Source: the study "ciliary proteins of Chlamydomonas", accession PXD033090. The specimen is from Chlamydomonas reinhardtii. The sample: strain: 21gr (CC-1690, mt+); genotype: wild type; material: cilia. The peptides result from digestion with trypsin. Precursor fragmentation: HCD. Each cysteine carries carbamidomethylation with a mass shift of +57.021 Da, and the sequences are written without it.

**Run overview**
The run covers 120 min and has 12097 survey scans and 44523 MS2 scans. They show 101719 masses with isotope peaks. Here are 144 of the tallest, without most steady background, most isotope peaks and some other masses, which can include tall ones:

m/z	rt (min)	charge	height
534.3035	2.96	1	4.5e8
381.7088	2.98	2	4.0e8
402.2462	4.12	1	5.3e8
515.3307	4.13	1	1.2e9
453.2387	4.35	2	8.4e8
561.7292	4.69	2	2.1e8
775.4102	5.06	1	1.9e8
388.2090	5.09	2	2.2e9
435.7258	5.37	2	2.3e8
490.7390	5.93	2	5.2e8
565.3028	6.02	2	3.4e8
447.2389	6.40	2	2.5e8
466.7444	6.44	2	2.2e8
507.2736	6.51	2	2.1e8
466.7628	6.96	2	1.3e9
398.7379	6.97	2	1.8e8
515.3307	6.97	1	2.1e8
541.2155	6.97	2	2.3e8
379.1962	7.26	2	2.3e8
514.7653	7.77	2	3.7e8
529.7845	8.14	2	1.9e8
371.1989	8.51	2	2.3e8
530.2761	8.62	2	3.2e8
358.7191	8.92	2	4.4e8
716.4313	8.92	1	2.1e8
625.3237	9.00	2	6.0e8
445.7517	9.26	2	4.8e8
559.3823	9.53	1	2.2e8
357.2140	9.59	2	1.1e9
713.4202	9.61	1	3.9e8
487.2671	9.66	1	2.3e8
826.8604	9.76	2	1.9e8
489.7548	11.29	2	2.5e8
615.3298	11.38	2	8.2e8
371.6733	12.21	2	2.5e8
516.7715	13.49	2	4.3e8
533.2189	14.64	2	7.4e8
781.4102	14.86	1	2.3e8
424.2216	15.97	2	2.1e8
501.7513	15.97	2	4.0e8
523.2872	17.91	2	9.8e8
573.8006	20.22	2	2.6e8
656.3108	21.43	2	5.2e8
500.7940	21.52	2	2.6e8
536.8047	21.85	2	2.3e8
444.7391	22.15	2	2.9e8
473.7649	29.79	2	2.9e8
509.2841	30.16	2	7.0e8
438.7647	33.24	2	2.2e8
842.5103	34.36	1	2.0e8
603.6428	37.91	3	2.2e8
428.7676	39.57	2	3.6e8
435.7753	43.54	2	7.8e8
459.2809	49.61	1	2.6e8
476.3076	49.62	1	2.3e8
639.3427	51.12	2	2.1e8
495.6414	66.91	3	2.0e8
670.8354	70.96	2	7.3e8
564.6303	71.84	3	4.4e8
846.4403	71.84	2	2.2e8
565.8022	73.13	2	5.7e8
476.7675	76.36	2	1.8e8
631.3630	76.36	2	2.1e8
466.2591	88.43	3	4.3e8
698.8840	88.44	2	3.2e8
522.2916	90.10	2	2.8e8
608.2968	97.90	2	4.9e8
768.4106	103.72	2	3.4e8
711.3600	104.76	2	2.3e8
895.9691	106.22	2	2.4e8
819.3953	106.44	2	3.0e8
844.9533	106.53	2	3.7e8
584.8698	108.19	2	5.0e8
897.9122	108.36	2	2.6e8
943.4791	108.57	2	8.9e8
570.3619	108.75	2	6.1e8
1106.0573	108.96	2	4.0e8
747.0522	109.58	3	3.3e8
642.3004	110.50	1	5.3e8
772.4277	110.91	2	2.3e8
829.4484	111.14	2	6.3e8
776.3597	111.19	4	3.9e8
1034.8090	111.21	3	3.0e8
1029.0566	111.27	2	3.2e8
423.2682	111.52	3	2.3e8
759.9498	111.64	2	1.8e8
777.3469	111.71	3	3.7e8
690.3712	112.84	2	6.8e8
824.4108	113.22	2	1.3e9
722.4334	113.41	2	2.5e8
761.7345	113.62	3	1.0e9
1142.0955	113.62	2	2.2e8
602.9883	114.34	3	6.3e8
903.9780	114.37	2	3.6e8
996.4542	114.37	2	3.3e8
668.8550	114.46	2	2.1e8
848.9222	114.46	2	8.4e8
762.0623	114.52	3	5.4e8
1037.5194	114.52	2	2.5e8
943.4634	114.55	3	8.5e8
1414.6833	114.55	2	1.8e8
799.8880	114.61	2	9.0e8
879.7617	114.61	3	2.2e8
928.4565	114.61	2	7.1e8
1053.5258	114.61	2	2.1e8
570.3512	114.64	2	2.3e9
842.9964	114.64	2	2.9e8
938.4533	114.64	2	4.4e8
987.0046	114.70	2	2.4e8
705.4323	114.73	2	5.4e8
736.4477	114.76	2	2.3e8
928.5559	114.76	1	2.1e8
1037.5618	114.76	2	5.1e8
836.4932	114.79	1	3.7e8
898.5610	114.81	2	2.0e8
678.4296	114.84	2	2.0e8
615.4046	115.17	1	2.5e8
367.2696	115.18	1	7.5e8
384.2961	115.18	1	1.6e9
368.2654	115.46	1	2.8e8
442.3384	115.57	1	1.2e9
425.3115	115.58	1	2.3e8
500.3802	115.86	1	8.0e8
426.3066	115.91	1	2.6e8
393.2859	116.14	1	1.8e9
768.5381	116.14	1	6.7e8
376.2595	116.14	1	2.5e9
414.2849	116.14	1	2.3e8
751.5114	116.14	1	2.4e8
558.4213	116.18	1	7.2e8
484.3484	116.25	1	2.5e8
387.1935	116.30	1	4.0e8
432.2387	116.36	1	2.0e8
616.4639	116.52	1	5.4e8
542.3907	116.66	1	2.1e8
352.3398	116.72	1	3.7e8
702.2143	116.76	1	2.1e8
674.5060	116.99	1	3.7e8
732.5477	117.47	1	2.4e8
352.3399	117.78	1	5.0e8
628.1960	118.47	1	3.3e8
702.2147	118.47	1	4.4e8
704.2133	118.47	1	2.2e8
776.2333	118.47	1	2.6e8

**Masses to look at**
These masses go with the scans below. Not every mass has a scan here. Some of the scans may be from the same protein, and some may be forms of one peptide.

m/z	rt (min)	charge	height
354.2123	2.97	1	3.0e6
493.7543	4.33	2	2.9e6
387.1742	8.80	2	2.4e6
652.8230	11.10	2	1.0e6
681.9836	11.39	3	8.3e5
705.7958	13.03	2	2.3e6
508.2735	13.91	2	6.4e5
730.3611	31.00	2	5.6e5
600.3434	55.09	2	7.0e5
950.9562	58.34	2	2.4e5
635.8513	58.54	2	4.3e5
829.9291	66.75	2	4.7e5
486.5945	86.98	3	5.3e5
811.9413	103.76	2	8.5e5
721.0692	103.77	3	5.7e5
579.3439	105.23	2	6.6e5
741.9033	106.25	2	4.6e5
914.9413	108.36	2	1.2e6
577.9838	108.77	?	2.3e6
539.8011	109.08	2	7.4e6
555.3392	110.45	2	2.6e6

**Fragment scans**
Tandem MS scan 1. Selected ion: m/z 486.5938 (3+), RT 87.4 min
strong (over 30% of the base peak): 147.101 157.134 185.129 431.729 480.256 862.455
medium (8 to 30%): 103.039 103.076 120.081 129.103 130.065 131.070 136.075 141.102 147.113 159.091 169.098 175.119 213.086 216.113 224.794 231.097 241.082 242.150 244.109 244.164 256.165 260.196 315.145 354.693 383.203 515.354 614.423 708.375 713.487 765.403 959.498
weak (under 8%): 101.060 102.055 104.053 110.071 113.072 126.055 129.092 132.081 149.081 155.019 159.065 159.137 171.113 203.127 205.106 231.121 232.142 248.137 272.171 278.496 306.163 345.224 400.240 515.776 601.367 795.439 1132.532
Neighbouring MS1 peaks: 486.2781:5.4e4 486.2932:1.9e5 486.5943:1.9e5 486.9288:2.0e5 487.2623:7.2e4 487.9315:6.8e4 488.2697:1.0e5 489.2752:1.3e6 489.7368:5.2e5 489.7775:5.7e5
Rank 1: ALGWAPPGPHELGR [99%]
Assignments:
immonium E: 102.055
immonium H: 110.071
internal-AP-CO: 141.102
a(2): 157.134
immonium W: 159.091
internal-AP: 169.098
internal-LG: 171.113
y(1): 175.119
b(2): 185.129
internal-GW-CO: 216.113
y(2): 232.142
b(3): 242.150
internal-GW: 244.109
y(5)^2: 306.163
internal-GWA: 315.145
y(3): 345.224
y(6)^2: 354.693
y(7)^2: 383.203
y(8)^2: 431.729
y(9)^2: 480.256
y(10)^2: 515.776
y(6): 708.375
y(7): 765.403
y(8): 862.455
y(9): 959.498

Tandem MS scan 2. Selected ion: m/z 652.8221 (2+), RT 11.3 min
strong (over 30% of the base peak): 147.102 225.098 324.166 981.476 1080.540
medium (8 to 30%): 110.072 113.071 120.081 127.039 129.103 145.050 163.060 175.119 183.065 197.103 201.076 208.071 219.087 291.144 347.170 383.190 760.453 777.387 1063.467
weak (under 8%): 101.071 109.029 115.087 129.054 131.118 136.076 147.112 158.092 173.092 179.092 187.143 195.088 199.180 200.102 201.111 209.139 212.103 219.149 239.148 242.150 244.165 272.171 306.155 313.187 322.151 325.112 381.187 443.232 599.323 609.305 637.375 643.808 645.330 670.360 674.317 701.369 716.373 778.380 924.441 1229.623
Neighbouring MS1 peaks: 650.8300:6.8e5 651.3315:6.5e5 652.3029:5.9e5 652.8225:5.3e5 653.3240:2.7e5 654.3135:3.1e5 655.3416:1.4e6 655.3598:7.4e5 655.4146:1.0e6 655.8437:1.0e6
Rank 1: SHVGFGSSVASNR [99%]
Assignments:
immonium H: 110.072
immonium F: 120.081
y(1)-NH3: 158.092
y(1): 175.119
a(2): 197.103
b(2): 225.098
b(3)-H2O: 306.155
b(3): 324.166
b(4): 381.187
y(12)^2: 609.305
y(8): 777.387
y(10): 981.476
y(11): 1080.540

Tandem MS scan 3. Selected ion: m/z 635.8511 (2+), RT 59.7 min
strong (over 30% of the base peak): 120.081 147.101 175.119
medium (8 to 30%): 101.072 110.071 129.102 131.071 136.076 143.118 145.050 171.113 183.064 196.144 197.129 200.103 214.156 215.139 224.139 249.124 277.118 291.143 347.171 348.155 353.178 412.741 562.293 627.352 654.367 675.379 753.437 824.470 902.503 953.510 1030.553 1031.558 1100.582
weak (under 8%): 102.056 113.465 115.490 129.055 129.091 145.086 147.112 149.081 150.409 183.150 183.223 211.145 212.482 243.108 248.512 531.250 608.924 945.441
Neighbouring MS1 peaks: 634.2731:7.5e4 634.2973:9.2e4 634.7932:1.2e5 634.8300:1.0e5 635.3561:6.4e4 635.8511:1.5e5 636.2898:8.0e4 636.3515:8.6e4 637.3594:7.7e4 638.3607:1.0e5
Rank 1: AVFEAVQHITR [99%]
Assignments:
immonium Q: 101.072
immonium E: 102.056
immonium H: 110.071
immonium F: 120.081
a(2): 143.118
b(2): 171.113
y(1): 175.119
internal-FEA: 348.155
y(7)^2: 412.741
y(5): 654.367
y(6): 753.437
y(7): 824.470
y(8): 953.510
y(9): 1100.582

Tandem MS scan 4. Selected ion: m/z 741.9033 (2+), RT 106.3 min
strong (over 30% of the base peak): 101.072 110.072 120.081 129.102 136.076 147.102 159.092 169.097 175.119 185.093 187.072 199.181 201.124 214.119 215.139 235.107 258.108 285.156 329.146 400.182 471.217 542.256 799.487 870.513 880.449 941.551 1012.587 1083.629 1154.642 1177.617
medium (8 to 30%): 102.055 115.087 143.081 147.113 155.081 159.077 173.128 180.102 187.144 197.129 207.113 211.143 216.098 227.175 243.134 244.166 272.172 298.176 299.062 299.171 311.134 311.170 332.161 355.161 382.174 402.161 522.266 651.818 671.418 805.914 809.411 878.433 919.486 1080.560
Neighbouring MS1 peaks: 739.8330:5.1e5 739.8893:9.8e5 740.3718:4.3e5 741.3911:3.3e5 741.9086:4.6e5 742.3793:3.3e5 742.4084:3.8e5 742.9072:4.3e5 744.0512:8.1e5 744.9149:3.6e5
Rank 1: DAAAAAAAAQAQLALR [99%]
Assignments:
immonium Q: 101.072
a(2): 159.077
y(1): 175.119
b(2): 187.072
internal-AAA: 214.119
b(3): 258.108
internal-AAAA: 285.156
b(4)-H2O: 311.134
b(4): 329.146
b(5)-H2O: 382.174
b(5): 400.182
b(6): 471.217
b(7): 542.256
y(6): 671.418
y(7): 799.487
y(8): 870.513
y(9): 941.551
y(10): 1012.587
y(11): 1083.629
Further peaks fit a co-eluting peptide: YAAPSIASSLPSYR (2+), giving b(2) 235.107, y(4) 522.266, y(7) 809.411, y(8) 880.449, y(10) 1080.560, y(11) 1177.617

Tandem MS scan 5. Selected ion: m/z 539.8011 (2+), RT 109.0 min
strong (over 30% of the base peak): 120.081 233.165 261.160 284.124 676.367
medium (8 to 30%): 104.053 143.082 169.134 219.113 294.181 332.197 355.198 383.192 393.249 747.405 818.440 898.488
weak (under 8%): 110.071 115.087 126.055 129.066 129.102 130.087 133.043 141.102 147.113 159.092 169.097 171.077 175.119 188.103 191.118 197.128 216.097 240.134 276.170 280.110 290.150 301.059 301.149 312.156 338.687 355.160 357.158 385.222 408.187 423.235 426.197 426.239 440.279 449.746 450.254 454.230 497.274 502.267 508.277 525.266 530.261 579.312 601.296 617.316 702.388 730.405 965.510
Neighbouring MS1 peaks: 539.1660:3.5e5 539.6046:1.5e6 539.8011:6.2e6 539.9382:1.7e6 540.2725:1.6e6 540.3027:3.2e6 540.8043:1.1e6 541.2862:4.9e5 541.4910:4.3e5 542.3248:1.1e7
Rank 1: LFAAPADVFK [99%]
Assignments:
internal-AA-CO: 115.087
immonium F: 120.081
y(1)-H2O: 129.102
y(1)-NH3: 130.087
internal-AP-CO: 141.102
internal-AA: 143.082
y(1): 147.113
internal-AP: 169.097
internal-FA-CO: 191.118
internal-FA: 219.113
a(2): 233.165
internal-AAP: 240.134
b(2): 261.160
y(2)-H2O: 276.170
internal-PAD: 284.124
internal-FAA: 290.150
y(2): 294.181
b(3): 332.197
y(6)^2: 338.687
internal-APAD: 355.160
internal-PADV: 383.192
b(4)-H2O: 385.222
y(3): 393.249
y(4): 508.277
internal-PADVF: 530.261
y(5): 579.312
y(6): 676.367
y(7): 747.405
y(8): 818.440
y(9): 965.510

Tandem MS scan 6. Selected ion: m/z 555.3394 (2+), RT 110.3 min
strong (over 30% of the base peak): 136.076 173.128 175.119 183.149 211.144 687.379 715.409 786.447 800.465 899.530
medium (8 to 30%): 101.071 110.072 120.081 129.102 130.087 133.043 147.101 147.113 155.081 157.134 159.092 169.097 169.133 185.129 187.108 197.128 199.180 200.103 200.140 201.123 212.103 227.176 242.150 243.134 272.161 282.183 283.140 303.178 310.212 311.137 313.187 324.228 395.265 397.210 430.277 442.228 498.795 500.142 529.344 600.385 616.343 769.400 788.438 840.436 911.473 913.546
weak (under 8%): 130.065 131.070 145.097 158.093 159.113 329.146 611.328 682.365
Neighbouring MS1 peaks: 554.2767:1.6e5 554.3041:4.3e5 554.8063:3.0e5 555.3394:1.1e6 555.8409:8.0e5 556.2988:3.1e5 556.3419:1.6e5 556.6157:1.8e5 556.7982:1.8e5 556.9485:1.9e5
Rank 1: LPLADAVAAIR [99%]
Assignments:
y(1)-NH3: 158.093
y(1): 175.119
a(2): 183.149
b(2): 211.144
internal-AVA: 242.150
internal-PLA: 282.183
internal-AVAA: 313.187
b(3): 324.228
b(4): 395.265
internal-PLAD: 397.210
y(4): 430.277
y(10)^2: 498.795
y(5): 529.344
y(6): 600.385
y(7): 715.409
y(8): 786.447
y(9): 899.530

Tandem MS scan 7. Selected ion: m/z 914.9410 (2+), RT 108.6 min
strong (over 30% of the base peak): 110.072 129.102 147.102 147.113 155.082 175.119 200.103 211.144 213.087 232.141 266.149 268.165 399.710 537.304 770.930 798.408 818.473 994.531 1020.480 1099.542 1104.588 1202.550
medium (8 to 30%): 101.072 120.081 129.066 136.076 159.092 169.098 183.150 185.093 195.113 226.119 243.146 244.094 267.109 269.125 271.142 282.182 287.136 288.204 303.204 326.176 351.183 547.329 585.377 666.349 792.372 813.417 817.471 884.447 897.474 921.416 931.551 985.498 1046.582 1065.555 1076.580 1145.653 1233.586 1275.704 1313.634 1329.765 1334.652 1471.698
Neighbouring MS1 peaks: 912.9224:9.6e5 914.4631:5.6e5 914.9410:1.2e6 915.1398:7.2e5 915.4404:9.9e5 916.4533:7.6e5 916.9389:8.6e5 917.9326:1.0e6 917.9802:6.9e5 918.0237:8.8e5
Rank 1: AGAASGTDVNTAFESFGVK [99%]
Assignments:
a(2): 101.072
immonium F: 120.081
b(2): 129.066
y(1)-H2O: 129.102
y(1): 147.113
b(3): 200.103
a(4): 243.146
internal-NTA-H2O: 269.125
b(4): 271.142
internal-NTA: 287.136
y(3): 303.204
y(5): 537.304
y(6): 666.349
y(7): 813.417
y(8): 884.447
y(9): 985.498
y(10): 1099.542
y(12): 1313.634
y(14): 1471.698

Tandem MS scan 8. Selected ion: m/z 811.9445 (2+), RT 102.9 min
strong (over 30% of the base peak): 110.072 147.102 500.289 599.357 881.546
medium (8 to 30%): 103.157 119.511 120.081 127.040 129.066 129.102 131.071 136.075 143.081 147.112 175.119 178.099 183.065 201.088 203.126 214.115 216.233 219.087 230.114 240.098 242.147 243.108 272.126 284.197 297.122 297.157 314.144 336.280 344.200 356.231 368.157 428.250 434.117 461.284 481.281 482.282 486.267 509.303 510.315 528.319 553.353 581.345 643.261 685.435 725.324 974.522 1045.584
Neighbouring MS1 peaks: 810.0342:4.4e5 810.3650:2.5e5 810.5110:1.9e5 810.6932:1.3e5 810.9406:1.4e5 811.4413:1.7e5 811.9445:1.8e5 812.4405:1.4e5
Rank 1: AGNAAEEVPVGPGITIK [90%]
Assignments:
b(2): 129.066
y(1)-H2O: 129.102
y(1): 147.112
b(3): 243.108
internal-AAE: 272.126
b(4)-NH3: 297.122
b(4): 314.144
b(5)-NH3: 368.157
b(7): 643.261
y(9): 881.546

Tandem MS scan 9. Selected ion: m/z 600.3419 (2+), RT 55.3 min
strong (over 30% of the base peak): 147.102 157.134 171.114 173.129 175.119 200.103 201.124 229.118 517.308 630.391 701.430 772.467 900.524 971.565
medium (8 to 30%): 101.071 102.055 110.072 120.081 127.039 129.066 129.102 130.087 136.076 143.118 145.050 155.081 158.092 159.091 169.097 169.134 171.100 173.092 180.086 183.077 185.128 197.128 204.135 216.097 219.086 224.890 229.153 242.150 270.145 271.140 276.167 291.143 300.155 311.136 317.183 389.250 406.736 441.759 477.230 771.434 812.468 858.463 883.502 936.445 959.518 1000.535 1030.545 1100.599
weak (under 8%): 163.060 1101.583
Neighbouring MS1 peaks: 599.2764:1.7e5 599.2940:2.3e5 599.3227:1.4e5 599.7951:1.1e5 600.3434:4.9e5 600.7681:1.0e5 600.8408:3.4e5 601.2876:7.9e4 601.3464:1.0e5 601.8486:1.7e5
Rank 1: VEAQAALQTIR [99%]
Assignments:
immonium Q: 101.071
immonium E: 102.055
internal-AL-CO: 157.134
y(1)-NH3: 158.092
y(1): 175.119
internal-AL: 185.128
internal-AQ: 200.103
a(2): 201.124
b(2): 229.118
internal-LQ: 242.150
internal-AQA: 271.140
b(3): 300.155
y(3): 389.250
y(8)-H2O^2: 441.759
y(4): 517.308
y(5): 630.391
y(6): 701.430
y(7): 772.467
y(8)-NH3: 883.502
y(8): 900.524
y(9): 971.565
y(10): 1100.599

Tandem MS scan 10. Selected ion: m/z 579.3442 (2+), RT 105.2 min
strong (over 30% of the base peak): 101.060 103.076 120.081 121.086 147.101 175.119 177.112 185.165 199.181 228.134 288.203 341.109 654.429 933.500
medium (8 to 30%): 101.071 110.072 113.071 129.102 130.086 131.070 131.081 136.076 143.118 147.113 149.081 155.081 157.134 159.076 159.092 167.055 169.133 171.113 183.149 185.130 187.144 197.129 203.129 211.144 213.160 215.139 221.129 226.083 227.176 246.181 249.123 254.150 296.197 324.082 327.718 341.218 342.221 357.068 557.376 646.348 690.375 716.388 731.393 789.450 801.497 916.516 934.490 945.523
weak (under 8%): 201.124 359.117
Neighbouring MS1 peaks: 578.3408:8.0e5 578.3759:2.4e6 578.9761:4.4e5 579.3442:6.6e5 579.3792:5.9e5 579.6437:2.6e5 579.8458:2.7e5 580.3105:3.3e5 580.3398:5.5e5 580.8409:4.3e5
Rank 1: VITLGVDLAEK [90%]
Assignments:
y(1)-H2O: 129.102
y(1)-NH3: 130.086
y(1): 147.113
a(2): 185.165
b(2): 213.160
b(3)-H2O: 296.197
y(7): 731.393
y(9): 945.523
Further peaks fit a co-eluting peptide: ENDFPGVILR (2+), giving y(1) 175.119, y(2) 288.203, b(3) 359.117, y(5) 557.376, y(6) 654.429, y(7) 801.497

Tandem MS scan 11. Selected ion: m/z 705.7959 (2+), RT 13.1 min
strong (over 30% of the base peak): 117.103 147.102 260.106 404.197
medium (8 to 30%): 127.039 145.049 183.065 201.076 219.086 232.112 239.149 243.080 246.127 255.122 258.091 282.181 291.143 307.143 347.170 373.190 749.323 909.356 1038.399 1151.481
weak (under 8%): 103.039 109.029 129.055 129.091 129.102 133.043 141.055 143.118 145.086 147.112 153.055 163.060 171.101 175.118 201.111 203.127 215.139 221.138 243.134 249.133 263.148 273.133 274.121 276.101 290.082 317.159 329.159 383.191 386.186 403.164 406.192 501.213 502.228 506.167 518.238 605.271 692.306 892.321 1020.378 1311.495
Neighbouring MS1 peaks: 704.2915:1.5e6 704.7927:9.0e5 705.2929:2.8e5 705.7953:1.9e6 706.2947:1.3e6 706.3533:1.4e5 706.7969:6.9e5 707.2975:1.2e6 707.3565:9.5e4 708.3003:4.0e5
Rank 1: VCIECGSSNPCK [99%]
Assignments:
y(1)-H2O: 129.102
immonium C(cam): 133.043
y(1): 147.112
a(2): 232.112
b(2): 260.106
y(2): 307.143
b(3): 373.190
y(3)-H2O: 386.186
internal-CIE: 403.164
y(3): 404.197
y(4)-NH3: 501.213
b(4): 502.228
y(4): 518.238
y(5): 605.271
y(6): 692.306
y(7): 749.323
y(8)-NH3: 892.321
y(8): 909.356
y(9)-H2O: 1020.378
y(9): 1038.399
y(10): 1151.481

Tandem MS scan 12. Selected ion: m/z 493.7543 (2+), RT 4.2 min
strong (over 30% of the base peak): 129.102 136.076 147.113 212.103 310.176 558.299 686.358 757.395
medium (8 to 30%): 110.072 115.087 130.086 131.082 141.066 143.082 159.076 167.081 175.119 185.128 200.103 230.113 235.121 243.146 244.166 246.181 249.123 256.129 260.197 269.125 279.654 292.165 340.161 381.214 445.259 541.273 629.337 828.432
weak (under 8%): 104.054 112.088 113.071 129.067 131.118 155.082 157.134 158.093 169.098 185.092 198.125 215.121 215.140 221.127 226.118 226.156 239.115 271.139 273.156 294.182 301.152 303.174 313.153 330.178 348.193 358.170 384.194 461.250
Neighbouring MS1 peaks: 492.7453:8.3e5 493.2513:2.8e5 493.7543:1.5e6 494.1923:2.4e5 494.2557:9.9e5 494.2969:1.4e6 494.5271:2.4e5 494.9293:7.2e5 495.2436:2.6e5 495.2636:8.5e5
Rank 1: ASAAGAPASQR [99%]
Assignments:
immonium R-NH3: 112.088
internal-AA-CO: 115.087
internal-AG: 129.067
a(2): 131.082
b(2)-H2O: 141.066
internal-AA: 143.082
y(1)-NH3: 158.093
b(2): 159.076
internal-AP: 169.098
y(1): 175.119
internal-AAG: 200.103
b(3)-H2O: 212.103
internal-GAP: 226.118
b(3): 230.113
internal-PAS: 256.129
y(5)-NH3^2: 271.139
a(4): 273.156
y(5)^2: 279.654
b(4): 301.152
y(2): 303.174
a(5): 330.178
b(5)-H2O: 340.161
b(5): 358.170
y(4): 461.250
y(5)-NH3: 541.273
y(5): 558.299
y(6): 629.337
y(7): 686.358
y(8): 757.395
y(9): 828.432

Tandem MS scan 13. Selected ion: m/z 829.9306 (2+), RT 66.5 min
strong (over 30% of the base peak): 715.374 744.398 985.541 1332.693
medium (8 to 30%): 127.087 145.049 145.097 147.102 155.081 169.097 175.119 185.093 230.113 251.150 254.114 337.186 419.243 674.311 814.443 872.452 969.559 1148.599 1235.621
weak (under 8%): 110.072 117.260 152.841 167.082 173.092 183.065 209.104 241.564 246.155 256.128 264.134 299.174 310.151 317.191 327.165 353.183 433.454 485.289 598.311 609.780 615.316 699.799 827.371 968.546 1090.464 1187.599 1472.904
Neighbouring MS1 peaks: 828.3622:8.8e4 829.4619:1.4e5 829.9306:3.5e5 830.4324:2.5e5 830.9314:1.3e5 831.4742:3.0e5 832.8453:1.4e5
Rank 1: TAGPPSYLQPTASAAAR [99%]
Assignments:
a(2): 145.097
b(2)-H2O: 155.081
internal-PS-H2O: 167.082
b(2): 173.092
y(1): 175.119
internal-PS: 185.093
b(3): 230.113
y(2): 246.155
y(3): 317.191
b(4): 327.165
b(7): 674.311
y(14)^2: 715.374
y(8): 744.398
y(9): 872.452
y(10): 985.541
y(11): 1148.599
y(12): 1235.621
y(13): 1332.693

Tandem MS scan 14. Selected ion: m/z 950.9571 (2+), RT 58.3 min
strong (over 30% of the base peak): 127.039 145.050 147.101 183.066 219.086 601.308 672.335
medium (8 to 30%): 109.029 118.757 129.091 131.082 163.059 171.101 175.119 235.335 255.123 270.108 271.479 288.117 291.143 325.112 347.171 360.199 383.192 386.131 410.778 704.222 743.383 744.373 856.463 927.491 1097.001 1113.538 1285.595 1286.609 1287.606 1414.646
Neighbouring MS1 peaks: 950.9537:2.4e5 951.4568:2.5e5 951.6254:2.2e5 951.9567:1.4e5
Rank 1: ASELSGAGDGEALAAPGSAGGR [90%]
Assignments:
a(2): 131.082
y(1): 175.119
b(3)-H2O: 270.108
b(3): 288.117
y(4): 360.199
b(4)-H2O: 383.192
y(7): 601.308
y(8): 672.335
y(9): 743.383
y(10): 856.463
y(11): 927.491
y(15): 1285.595
y(15) isotope: 1286.609
y(15) 2nd isotope: 1287.606

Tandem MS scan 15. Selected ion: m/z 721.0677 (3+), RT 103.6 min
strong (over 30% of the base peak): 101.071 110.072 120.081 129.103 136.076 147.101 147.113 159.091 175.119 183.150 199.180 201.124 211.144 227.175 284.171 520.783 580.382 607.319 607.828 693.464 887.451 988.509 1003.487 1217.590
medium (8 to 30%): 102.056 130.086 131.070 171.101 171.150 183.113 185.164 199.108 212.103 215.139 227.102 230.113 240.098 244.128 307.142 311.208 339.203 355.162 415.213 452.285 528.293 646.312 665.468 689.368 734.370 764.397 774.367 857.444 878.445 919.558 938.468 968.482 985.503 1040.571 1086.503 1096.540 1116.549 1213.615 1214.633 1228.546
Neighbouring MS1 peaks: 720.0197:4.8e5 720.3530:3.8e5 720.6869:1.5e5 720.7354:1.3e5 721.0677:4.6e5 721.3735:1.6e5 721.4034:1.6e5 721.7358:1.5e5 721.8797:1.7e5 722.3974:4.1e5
Rank 1: KPAGILLPEQQQDTLLMHK isolated at M+1 [99%]
Assignments:
immonium Q: 101.071
immonium E: 102.056
immonium H: 110.072
y(1)-H2O: 129.103
y(1)-NH3: 130.086
y(1): 147.113
y(2): 284.171
internal-PAGI: 339.203
internal-PEQ: 355.162
y(3): 415.213
internal-PAGIL: 452.285
y(4): 528.293
b(6): 580.382
a(7): 665.468
b(7): 693.464
y(12)^2: 734.370
y(7): 857.444
b(9): 919.558
y(8)-NH3: 968.482
y(8): 985.503
y(9)-NH3: 1096.540

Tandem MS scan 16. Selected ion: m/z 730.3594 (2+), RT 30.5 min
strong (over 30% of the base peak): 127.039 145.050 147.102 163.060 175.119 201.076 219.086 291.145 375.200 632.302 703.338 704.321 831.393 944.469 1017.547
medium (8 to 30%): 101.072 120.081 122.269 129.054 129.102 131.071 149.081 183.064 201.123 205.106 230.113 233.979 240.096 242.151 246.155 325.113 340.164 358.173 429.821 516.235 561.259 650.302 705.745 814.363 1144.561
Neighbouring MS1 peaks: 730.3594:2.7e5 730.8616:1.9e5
Rank 1: ASTQQLQAAADEAR [99%]
Assignments:
immonium Q: 101.072
y(1): 175.119
y(2): 246.155
y(3)-NH3: 358.173
y(3): 375.200
b(5): 516.235
y(5): 561.259
y(6): 632.302
y(7): 703.338
y(8)-NH3: 814.363
y(8): 831.393
y(9): 944.469

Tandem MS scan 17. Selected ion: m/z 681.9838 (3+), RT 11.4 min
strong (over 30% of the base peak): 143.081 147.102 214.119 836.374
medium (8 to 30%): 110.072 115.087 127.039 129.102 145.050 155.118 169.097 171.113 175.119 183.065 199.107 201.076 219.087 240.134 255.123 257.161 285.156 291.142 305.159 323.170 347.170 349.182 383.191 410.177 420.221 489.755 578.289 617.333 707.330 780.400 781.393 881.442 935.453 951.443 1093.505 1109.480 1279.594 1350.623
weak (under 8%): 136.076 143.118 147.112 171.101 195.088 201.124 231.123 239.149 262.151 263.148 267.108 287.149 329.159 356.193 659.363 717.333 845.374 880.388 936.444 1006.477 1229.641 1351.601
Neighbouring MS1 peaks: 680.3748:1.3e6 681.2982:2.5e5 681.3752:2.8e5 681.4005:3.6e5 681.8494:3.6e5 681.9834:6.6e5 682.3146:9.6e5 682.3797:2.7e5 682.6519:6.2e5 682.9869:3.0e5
Rank 1: AAAAAGSGHAGESAVEESAASSR [99%]
Assignments:
immonium H: 110.072
a(2): 115.087
b(2): 143.081
internal-AV-CO: 143.118
internal-AV: 171.113
y(1): 175.119
internal-GH: 195.088
b(3): 214.119
a(4): 257.161
y(2): 262.151
b(4): 285.156
y(3): 349.182
b(5): 356.193
b(10)^2: 383.191
y(8)-NH3^2: 410.177
y(4): 420.221
y(6): 578.289
y(7): 707.330
y(8): 836.374
y(19)^2: 880.388
y(9): 935.453
y(10): 1006.477
y(11): 1093.505
y(14): 1350.623

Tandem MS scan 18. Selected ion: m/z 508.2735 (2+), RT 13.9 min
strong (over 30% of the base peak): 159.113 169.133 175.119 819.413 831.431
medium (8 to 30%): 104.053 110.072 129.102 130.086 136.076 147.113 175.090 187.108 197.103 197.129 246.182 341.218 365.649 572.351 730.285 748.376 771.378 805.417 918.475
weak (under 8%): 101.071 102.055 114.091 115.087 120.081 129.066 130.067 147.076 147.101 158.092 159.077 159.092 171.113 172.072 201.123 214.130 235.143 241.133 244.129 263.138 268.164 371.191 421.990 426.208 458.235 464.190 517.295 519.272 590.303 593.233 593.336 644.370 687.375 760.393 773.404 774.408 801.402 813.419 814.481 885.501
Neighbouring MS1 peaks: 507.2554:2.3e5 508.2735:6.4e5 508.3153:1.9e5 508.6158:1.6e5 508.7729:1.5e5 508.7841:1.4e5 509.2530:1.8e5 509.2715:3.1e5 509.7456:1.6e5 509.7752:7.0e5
Rank 1: PVAGTAAAAMR [99%]
Assignments:
immonium M: 104.053
y(1)-NH3: 158.092
a(2): 169.133
y(1): 175.119
b(2): 197.129
internal-TAA: 244.129
b(3): 268.164
y(5): 519.272
y(6): 590.303
y(8): 748.376
y(9)-H2O: 801.402
y(9): 819.413
y(10): 918.475

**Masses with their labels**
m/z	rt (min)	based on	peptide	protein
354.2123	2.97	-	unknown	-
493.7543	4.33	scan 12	ASAAGAPASQR	Uncharacterized protein (A0A2K3E742)
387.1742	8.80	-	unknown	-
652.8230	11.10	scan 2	SHVGFGSSVASNR	Uncharacterized protein (A0A2K3E742)
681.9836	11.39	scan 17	AAAAAGSGHAGESAVEESAASSR	Uncharacterized protein (A0A2K3E742)
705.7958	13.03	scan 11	VCIECGSSNPCK	Uncharacterized protein (A8HT55)
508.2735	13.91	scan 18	PVAGTAAAAMR	Uncharacterized protein (A0A2K3E742)
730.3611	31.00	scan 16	ASTQQLQAAADEAR	Uncharacterized protein (A0A2K3E742)
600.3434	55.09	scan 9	VEAQAALQTIR	Uncharacterized protein (A0A2K3E742)
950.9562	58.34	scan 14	ASELSGAGDGEALAAPGSAGGR	Uncharacterized protein (A0A2K3E742)
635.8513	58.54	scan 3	AVFEAVQHITR	Uncharacterized protein (A0A2K3E742)
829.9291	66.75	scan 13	TAGPPSYLQPTASAAAR	Uncharacterized protein (A0A2K3E742)
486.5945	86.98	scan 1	ALGWAPPGPHELGR	Uncharacterized protein (A0A2K3E742)
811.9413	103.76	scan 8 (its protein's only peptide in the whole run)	AGNAAEEVPVGPGITIK	TOG domain-containing protein (A0A2K3DAQ4) (rests on one peptide)
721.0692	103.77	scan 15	KPAGILLPEQQQDTLLMHK isolated at M+1	Uncharacterized protein (A0A2K3E742)
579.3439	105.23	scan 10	VITLGVDLAEK	Uncharacterized protein (A0A2K3E742)
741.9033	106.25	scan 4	DAAAAAAAAQAQLALR	Uncharacterized protein (A0A2K3E742)
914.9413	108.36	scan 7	AGAASGTDVNTAFESFGVK	Uncharacterized protein (A0A2K3E742)
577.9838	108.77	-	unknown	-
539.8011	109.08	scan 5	LFAAPADVFK	Uncharacterized protein (A8HT55)
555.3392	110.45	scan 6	LPLADAVAAIR	Uncharacterized protein (A0A2K3E742)

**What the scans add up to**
- Scans 1, 2, 3, 4, 6, 7, 9, 10, 12, 13, 14, 15, 16, 17 and 18: 15 peptides of Uncharacterized protein (CHLRE_01g034500v5, A0A2K3E742). These scans cover residues 77-90, 104-114, 712-722, 878-899, 1092-1102, 1172-1190, 1262-1272, 2016-2034, 3282-3292, 3435-3450, 3735-3747, 3896-3918, 3932-3948, 4150-4163 and 4178-4188 of its 4587 residues.
- Scans 5 and 11: 2 peptides of Uncharacterized protein (CHLRE_13g575701v5, A8HT55). These scans cover residues 2-13 and 51-60 of its 68 residues.